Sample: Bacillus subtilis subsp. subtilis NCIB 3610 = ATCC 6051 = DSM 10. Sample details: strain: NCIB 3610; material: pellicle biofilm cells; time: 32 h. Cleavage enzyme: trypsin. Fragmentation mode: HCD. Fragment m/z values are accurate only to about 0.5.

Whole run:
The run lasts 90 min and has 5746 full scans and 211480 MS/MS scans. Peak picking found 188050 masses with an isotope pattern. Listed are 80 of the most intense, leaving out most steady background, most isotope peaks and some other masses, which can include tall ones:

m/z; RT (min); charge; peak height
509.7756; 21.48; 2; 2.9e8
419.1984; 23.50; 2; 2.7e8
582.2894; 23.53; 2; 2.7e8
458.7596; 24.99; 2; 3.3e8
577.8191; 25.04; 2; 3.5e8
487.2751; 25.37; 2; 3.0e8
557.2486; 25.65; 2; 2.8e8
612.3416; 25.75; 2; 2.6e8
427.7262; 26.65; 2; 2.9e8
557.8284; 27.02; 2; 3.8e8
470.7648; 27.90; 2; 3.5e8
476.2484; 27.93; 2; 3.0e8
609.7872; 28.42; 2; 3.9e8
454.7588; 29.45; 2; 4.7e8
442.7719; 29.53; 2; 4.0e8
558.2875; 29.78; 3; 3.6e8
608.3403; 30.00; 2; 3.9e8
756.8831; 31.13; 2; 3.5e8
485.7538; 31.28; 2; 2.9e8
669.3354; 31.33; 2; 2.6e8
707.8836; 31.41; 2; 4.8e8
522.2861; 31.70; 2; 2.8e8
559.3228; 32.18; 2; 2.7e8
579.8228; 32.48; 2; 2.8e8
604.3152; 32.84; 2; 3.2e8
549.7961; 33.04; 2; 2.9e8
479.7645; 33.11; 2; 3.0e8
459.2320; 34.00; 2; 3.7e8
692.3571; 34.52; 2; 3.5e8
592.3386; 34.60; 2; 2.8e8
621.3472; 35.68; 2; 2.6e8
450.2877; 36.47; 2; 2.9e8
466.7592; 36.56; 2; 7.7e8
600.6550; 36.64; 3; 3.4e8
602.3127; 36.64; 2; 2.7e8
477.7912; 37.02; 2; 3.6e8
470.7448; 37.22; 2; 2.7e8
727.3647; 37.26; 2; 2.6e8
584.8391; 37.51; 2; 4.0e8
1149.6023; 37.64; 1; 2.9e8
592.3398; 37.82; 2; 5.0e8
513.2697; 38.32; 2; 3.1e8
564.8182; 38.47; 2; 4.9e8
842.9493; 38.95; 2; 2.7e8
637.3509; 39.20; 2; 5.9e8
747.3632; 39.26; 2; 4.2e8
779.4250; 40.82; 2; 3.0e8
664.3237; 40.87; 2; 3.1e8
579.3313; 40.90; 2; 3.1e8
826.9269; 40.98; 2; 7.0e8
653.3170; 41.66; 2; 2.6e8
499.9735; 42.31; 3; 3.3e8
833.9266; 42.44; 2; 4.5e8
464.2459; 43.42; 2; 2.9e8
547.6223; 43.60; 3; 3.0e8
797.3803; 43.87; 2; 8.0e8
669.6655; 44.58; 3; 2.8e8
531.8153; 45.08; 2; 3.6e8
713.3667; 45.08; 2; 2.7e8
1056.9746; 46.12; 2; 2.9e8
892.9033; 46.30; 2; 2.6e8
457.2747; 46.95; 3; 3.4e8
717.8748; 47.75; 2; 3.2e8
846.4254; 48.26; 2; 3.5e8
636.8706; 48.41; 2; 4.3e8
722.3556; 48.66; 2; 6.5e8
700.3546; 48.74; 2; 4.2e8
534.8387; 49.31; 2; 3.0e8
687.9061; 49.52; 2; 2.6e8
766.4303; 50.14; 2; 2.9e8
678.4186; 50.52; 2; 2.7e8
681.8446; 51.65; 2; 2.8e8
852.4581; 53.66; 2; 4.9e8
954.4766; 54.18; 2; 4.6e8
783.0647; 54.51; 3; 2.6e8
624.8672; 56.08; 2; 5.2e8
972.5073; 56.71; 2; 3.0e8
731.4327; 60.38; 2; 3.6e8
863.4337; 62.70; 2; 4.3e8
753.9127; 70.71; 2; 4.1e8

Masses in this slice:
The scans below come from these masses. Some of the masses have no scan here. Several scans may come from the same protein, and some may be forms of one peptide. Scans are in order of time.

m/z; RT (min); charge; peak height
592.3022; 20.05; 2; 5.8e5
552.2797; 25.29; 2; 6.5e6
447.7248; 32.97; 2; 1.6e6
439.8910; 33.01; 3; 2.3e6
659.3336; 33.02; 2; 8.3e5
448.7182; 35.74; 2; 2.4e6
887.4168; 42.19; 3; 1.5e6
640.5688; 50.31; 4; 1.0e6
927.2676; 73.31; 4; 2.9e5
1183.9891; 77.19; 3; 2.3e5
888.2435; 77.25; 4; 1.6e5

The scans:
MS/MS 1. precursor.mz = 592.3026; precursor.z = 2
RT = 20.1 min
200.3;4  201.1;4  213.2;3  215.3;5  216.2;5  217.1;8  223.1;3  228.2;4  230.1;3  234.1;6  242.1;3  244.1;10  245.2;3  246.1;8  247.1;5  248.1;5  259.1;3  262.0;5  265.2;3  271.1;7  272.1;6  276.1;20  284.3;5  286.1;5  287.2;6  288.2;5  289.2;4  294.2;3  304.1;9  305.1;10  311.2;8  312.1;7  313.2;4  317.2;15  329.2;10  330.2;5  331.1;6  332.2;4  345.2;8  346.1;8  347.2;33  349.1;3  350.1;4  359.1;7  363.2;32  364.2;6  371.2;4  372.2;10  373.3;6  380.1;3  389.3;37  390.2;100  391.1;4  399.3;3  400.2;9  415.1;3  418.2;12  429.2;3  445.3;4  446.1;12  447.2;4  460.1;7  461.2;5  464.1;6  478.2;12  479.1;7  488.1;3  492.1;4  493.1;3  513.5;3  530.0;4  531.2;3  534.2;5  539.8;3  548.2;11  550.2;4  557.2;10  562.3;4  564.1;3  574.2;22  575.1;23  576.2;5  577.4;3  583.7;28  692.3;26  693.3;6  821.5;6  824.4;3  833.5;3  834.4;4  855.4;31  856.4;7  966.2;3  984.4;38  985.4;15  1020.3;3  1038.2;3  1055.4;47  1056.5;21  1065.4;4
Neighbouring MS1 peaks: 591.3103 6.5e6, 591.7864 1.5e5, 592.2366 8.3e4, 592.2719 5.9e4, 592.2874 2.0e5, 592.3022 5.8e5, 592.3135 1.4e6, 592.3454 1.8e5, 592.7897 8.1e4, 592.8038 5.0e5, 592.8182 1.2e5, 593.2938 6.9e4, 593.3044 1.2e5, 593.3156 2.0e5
Assigned peaks: 262.0 = y2 +SR | 363.2 = y3 +T | 478.2 = y4 +D | 692.3 = y6 +TI | 347.2 = y6²⁺ | 855.4 = y7 +Y | 984.4 = y8 +E | 1055.4 = y9 +A | 329.2 = b3 +KAE | 492.1 = b4 +Y | 244.1 = y2-H2O | 346.1 = y3-NH3 | 574.2 = y5-NH3 | 311.2 = b3-H2O | 575.1 = b5-H2O | 364.2 = y3+i | 693.3 = y6+i | 856.4 = y7+i | 985.4 = y8+i | 1056.5 = y9+i
Best match: KAEYTIDTSR (0.99)
From: Putative DNA-3-methyladenine glycosylase YfjP (yfjP, O31544)

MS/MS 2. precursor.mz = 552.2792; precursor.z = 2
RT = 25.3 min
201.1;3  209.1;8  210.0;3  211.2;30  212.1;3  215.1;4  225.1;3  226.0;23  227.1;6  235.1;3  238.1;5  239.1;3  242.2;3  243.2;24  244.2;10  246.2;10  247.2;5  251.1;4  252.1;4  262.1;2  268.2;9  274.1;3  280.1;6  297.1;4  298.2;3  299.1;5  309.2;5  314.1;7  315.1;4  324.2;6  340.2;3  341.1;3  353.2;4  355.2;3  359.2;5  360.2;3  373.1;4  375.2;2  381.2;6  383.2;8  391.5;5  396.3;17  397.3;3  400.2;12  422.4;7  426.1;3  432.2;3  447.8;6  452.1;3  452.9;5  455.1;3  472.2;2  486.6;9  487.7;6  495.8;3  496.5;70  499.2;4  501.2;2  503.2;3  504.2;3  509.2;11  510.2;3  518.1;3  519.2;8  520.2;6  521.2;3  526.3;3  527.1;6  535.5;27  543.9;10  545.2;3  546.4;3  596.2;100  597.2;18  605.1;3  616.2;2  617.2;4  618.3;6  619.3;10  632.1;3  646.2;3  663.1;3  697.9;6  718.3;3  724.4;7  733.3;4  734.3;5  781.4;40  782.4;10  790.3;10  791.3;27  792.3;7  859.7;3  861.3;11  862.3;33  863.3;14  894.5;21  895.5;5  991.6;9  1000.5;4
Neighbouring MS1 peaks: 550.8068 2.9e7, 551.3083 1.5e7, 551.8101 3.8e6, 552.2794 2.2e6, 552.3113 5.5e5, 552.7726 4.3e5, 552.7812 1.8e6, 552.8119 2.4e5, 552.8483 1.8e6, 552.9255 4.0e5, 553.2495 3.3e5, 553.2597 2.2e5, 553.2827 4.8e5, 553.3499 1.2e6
Assigned peaks: 246.2 = y2 +VK | 359.2 = y3 +I | 519.2 = y4 +C(cam) | 618.3 = y5 +V | 790.3 = y7 +GD | 861.3 = y8 +A | 243.2 = b2 +NQ | 314.1 = b3 +A | 225.1 = b2-H2O | 226.0 = b2-NH3 | 297.1 = b3-NH3 | 353.2 = b4-H2O | 215.1 = a2
Best match: NQAGDVC(cam)IVK (0.90)
From: Putative DNA-3-methyladenine glycosylase YfjP (yfjP, O31544)

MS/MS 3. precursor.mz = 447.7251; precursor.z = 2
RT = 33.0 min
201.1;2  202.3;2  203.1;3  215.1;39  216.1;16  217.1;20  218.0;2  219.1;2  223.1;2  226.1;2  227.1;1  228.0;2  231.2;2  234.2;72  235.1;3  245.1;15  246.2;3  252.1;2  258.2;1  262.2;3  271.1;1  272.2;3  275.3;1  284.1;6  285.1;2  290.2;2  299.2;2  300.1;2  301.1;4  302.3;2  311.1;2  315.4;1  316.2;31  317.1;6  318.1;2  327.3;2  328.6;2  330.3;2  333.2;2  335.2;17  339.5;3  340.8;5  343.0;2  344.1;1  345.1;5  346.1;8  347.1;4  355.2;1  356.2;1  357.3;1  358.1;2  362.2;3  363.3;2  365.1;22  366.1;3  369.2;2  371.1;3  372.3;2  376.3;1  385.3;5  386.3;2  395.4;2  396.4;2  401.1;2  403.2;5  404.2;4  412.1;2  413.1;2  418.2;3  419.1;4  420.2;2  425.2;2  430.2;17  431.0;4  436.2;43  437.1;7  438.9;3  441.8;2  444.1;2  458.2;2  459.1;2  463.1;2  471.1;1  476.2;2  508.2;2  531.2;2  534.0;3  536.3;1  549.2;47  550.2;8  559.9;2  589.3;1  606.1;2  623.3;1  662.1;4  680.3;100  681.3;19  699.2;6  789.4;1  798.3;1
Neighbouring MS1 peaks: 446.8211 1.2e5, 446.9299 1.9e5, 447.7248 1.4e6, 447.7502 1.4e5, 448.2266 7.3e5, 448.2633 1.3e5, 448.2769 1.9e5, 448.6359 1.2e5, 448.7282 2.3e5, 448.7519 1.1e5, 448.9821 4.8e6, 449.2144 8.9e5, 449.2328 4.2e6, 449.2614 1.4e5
Assigned peaks: 234.2 = y2 +SK | 365.1 = y3 +M | 436.2 = y4 +A | 549.2 = y5 +L | 680.3 = y6 +M | 215.1 = b2 +DV | 346.1 = b3 +M | 217.1 = y2-NH3 | 418.2 = y4-H2O | 419.1 = y4-NH3 | 531.2 = y5-H2O | 366.1 = y3+i | 437.1 = y4+i | 550.2 = y5+i | 681.3 = y6+i
Best match: DVMLAMSK (0.99)
From: Putative DNA-3-methyladenine glycosylase YfjP (yfjP, O31544)

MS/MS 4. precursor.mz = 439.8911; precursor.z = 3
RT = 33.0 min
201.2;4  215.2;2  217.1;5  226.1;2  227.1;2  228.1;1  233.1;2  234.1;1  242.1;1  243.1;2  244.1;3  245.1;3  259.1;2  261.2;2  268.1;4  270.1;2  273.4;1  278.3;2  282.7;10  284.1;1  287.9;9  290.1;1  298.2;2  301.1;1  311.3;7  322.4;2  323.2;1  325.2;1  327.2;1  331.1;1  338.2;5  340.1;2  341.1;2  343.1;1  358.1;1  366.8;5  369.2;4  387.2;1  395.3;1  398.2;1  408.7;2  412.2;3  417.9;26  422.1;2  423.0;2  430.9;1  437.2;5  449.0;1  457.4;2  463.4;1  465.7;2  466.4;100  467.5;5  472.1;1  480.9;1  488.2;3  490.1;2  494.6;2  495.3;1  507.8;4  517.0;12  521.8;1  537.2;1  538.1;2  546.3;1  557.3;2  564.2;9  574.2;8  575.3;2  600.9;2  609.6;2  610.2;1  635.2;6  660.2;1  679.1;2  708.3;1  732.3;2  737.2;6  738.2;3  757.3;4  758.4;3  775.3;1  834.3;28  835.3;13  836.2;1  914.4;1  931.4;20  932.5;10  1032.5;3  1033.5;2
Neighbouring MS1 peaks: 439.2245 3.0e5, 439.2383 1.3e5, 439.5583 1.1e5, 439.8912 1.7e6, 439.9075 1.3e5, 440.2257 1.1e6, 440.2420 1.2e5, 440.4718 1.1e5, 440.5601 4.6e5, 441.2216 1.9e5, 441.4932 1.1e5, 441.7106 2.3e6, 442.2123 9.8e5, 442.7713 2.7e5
Assigned peaks: 437.2 = y3 +FDR | 574.2 = y4 +H | 287.9 = y4²⁺ | 737.2 = y5 +Y | 834.3 = y6 +P | 417.9 = y6²⁺ | 931.4 = y7 +P | 466.4 = y7²⁺ | 1032.5 = y8 +T | 517.0 = y8²⁺ | 268.1 = b3-H2O | 575.3 = y4+i | 738.2 = y5+i | 835.3 = y6+i | 932.5 = y7+i | 1033.5 = y8+i
Best match: VSVTPPYHFDR (0.99)
From: Putative DNA-3-methyladenine glycosylase YfjP (yfjP, O31544)

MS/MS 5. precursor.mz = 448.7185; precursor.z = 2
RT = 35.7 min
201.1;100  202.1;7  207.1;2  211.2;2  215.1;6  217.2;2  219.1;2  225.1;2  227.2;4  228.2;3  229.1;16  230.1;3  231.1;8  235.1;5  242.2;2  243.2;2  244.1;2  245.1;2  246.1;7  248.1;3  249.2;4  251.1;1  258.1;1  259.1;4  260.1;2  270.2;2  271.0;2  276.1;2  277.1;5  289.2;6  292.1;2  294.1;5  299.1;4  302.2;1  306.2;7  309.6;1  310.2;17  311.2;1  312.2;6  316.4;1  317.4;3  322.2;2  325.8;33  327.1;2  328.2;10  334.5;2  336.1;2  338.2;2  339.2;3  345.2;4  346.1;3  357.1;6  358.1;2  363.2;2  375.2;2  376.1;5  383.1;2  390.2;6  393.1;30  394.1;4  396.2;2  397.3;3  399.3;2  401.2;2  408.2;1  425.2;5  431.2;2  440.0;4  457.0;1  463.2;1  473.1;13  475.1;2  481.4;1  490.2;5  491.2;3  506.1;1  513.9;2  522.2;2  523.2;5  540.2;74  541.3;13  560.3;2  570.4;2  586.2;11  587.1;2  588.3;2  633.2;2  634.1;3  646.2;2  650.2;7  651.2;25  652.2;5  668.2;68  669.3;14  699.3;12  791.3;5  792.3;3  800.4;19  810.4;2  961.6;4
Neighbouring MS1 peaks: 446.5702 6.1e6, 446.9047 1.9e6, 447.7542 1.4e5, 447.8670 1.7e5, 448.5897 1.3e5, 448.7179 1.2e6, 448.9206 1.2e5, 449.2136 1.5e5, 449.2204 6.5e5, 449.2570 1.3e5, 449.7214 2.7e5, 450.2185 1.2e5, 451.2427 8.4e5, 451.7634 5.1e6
Assigned peaks: 306.2 = y2 +MR | 393.1 = y3 +S | 540.2 = y4 +F | 668.2 = y5 +Q | 229.1 = b2 +DL | 357.1 = b3 +Q | 289.2 = y2-NH3 | 376.1 = y3-NH3 | 522.2 = y4-H2O | 523.2 = y4-NH3 | 650.2 = y5-H2O | 651.2 = y5-NH3 | 325.8 = y5-H2O²⁺ | 201.1 = a2 | 394.1 = y3+i | 541.3 = y4+i | 652.2 = y5-NH3+i | 669.3 = y5+i
Best match: DLQFSMR (0.60); none of these (0.40)
From: Putative DNA-3-methyladenine glycosylase YfjP (yfjP, O31544), if the peptide is right

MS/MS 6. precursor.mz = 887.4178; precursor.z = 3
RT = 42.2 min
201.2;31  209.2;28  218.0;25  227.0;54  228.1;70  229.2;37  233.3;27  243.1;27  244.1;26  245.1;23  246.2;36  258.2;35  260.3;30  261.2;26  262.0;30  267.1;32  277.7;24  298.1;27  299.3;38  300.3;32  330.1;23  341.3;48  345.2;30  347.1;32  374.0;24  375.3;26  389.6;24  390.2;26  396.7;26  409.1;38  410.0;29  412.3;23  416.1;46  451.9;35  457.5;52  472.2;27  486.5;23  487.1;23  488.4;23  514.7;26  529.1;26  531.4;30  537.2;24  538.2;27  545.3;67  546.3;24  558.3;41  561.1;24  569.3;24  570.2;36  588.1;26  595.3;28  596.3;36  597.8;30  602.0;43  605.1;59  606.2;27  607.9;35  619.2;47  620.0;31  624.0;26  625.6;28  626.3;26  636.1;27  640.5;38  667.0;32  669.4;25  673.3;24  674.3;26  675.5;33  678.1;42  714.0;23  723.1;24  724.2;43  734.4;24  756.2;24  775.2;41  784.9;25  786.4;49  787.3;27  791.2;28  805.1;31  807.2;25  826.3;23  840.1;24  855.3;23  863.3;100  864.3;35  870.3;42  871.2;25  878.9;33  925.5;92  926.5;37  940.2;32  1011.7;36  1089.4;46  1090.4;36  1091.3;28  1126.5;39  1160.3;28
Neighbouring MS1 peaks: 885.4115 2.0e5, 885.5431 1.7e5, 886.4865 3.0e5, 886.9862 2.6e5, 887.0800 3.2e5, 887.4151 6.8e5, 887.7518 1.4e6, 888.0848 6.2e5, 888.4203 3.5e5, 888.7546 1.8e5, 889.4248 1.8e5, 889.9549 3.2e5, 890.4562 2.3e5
Assigned peaks: 409.1 = y3 +MMK | 538.2 = y4 +E | 595.3 = y5 +G | 298.1 = y5²⁺ | 723.1 = y6 +Q | 786.4 = y14²⁺ | 228.1 = b2 +VQ | 412.3 = b4 +AL | 734.4 = b8 | 863.3 = b9 +E | 1089.4 = b11 +PE | 545.3 = b11²⁺ | 675.5 = b13²⁺ +FL | 1126.5 = b22²⁺ | 864.3 = b9+i | 1090.4 = b11+i
Best match: VQALGHAGEPEFLVSGETDQGEMMK (0.99)
From: Putative DNA-3-methyladenine glycosylase YfjP (yfjP, O31544)

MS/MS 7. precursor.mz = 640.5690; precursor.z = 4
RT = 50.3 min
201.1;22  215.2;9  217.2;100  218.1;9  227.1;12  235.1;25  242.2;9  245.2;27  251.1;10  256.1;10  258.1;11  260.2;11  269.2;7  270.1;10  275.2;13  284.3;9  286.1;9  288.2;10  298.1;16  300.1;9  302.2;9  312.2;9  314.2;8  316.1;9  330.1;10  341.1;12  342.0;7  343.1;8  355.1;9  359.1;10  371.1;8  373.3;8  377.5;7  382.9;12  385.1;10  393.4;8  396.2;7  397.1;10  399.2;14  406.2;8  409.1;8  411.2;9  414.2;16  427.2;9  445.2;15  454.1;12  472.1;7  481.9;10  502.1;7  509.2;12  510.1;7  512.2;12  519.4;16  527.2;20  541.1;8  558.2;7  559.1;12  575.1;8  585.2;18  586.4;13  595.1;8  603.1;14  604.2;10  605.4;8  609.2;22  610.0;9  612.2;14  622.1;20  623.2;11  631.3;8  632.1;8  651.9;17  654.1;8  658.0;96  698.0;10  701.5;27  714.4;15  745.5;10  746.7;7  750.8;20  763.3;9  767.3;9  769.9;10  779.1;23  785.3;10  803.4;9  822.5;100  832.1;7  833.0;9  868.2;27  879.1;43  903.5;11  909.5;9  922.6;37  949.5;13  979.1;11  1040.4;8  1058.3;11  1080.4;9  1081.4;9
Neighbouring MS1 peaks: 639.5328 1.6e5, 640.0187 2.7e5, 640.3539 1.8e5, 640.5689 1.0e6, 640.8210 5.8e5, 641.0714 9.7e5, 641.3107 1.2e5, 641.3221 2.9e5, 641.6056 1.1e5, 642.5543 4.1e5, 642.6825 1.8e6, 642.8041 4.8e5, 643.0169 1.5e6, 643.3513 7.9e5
Assigned peaks: 275.2 = y2 +KK | 406.2 = y3 +M | 519.4 = y4 +I | 763.3 = y6 +ED | 949.5 = y8 +AD | 1080.4 = y9 +M | 658.0 = y11²⁺ +PH | 714.4 = y12²⁺ +L | 779.1 = y13²⁺ +E | 822.5 = y14²⁺ +S | 879.1 = y15²⁺ +L | 922.6 = y16²⁺ +S | 979.1 = y17²⁺ +L | 1058.3 = y19²⁺ +GT | 245.2 = b2 +MI | 316.1 = b3 +A | 445.2 = b4 +E | 603.1 = b6 +GT | 803.4 = b8 +LS | 227.1 = b2-H2O | 427.2 = b4-H2O | 217.2 = a2 | 288.2 = a3
Best match: MIAEGTLSLSELPHMADEDIMKK (0.99)
From: Putative DNA-3-methyladenine glycosylase YfjP (yfjP, O31544)

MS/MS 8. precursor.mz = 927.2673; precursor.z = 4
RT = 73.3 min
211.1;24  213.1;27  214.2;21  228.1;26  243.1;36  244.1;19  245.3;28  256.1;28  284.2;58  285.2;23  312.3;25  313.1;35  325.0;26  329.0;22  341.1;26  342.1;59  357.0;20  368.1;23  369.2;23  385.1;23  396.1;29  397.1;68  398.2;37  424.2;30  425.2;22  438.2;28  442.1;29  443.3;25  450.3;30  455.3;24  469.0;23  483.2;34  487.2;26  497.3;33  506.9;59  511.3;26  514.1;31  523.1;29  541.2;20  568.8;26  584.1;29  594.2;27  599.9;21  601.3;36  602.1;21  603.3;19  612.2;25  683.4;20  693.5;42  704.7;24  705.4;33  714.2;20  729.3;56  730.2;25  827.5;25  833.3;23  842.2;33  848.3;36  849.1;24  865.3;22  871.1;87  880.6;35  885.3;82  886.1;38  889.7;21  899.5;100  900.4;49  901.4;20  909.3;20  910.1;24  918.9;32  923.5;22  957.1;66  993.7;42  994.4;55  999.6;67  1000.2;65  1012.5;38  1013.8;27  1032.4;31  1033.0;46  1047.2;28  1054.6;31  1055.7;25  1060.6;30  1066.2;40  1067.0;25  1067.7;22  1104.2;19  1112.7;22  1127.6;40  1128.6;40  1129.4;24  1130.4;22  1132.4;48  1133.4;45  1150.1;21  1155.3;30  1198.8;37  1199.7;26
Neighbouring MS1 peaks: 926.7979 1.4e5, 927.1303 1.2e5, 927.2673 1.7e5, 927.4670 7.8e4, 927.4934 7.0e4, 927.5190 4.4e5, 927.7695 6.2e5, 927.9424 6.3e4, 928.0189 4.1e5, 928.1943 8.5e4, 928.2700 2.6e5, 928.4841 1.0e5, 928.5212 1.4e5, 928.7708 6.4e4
Assigned peaks: 487.2 = y4 | 601.3 = y5 +N | 729.3 = y6 +Q | 899.5 = y8 +GL | 1012.5 = y9 +I | 506.9 = y9²⁺ | 1127.6 = y10 +D | 1198.8 = y11 +A | 599.9 = y11²⁺ | 1047.2 = y19²⁺ | 1132.4 = y21²⁺ +GL | 1032.4 = y28³⁺ | 1066.2 = y29³⁺ +T | 228.1 = b3 +GIG | 325.0 = b4 +P | 511.3 = b5 +W | 612.2 = b6 +T | 1150.1 = b21²⁺ | 730.2 = y6+i | 900.4 = y8+i | 1199.7 = y11+i
Best match: GIGPWTVQNVLMFGLGRPNLFPLADIGLQNAIKR (0.99)
From: Putative DNA-3-methyladenine glycosylase YfjP (yfjP, O31544)

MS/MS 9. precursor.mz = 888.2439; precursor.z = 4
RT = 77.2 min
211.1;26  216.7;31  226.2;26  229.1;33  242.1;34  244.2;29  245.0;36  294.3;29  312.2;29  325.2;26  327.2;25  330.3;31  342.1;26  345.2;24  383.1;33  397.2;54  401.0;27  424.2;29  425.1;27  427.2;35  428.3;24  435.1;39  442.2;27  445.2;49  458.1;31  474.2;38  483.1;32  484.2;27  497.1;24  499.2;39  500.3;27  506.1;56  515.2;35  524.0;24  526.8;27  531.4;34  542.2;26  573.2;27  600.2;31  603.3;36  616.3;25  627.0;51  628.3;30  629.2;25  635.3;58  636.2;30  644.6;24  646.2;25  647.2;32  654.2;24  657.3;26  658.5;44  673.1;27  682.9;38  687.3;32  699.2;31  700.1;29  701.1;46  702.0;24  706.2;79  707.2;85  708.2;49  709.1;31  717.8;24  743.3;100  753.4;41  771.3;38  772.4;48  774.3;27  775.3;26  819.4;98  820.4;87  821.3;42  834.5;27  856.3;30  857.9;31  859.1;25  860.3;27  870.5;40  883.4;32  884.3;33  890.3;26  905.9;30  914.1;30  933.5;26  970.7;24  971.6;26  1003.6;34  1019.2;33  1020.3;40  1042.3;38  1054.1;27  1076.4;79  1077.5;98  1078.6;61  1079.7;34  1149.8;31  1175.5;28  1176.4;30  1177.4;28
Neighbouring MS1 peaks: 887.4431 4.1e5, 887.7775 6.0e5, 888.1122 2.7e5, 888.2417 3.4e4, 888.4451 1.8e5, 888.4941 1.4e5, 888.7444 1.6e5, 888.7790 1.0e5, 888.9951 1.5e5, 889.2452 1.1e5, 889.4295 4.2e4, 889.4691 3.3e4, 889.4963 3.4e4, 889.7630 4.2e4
Against scan 8, this peptide measures about 156.09 Da lighter. Shared peaks include scan 8's b4 and b21²⁺. Moved by the same mass: that scan's y5 to 445.2 (y4 here), y6 to 573.2 (y5 here), y8 to 743.3 (y7 here), y9 to 856.3 (y8 here), y10 to 971.6 (y9 here).
Assigned peaks: 445.2 = y4 | 573.2 = y5 +Q | 743.3 = y7 +GL | 856.3 = y8 +I | 971.6 = y9 +D | 1054.1 = y20²⁺ | 325.2 = b4 | 914.1 = b17²⁺ | 1149.8 = b21²⁺ | 427.2 = y4-H2O
Best match: GIGPWTVQNVLMFGLGRPNLFPLADIGLQNAIK (0.90)
From: Putative DNA-3-methyladenine glycosylase YfjP (yfjP, O31544)

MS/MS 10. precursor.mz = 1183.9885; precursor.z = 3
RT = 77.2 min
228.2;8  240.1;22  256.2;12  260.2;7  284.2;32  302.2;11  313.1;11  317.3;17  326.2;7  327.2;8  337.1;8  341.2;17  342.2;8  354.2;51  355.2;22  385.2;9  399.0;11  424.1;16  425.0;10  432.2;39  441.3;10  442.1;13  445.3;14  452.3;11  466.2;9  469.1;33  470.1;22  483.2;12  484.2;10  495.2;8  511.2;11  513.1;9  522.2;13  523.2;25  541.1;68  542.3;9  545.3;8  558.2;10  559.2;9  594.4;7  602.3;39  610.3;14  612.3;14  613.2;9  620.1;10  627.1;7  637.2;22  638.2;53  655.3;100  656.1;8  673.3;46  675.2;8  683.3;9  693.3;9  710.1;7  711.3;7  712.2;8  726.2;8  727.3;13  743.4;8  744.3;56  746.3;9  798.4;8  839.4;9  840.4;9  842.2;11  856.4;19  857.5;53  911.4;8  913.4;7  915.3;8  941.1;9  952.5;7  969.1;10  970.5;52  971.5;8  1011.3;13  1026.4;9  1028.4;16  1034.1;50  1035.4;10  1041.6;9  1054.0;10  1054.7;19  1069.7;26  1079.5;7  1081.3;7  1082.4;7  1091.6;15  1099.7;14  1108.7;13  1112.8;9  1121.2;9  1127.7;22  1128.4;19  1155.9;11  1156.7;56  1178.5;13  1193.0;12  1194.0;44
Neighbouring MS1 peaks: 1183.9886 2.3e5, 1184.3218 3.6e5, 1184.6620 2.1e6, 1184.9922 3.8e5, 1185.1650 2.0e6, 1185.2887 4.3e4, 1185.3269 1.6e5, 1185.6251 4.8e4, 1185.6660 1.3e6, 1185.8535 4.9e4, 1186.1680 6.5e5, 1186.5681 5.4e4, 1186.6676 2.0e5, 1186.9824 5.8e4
Same neutral mass as scan 9, in a different charge state and at about the same time. Recurring here: scan 9's y4, y7, y8 and y20²⁺.
Assigned peaks: 260.2 = y2 +IK | 445.3 = y4 +NA | 743.4 = y7 +GLQ | 856.4 = y8 +I | 969.1 = y18²⁺ | 1054.0 = y20²⁺ +GL | 1193.0 = y22²⁺ +MF | 228.2 = b3 +GIG | 511.2 = b5 +PW | 612.3 = b6 +T | 711.3 = b7 +V | 839.4 = b8 +Q | 594.4 = b6-H2O
Best match: GIGPWTVQNVLMFGLGRPNLFPLADIGLQNAIK (0.90)
From: Putative DNA-3-methyladenine glycosylase YfjP (yfjP, O31544)

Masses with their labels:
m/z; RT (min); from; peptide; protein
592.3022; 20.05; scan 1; KAEYTIDTSR; yfjP
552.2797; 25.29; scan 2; NQAGDVC(cam)IVK; yfjP
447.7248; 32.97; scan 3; DVMLAMSK; yfjP
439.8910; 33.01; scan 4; VSVTPPYHFDR; yfjP
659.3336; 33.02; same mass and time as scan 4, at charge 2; VSVTPPYHFDR; yfjP
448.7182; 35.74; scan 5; DLQFSMR (uncertain); yfjP, if the peptide is right
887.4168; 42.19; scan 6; VQALGHAGEPEFLVSGETDQGEMMK; yfjP
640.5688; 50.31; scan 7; MIAEGTLSLSELPHMADEDIMKK; yfjP
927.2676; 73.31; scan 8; GIGPWTVQNVLMFGLGRPNLFPLADIGLQNAIKR; yfjP
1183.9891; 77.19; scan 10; GIGPWTVQNVLMFGLGRPNLFPLADIGLQNAIK; yfjP
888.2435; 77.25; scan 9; GIGPWTVQNVLMFGLGRPNLFPLADIGLQNAIK; yfjP

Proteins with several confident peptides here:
- Scans 1, 2, 3, 4, 6, 7, 8, 9 and 10: 8 peptides of Putative DNA-3-methyladenine glycosylase YfjP (yfjP, O31544). These scans cover residues 6-16, 42-76, 180-212, 218-251 and 262-269 of its 287 residues. Scan 5 may belong here too.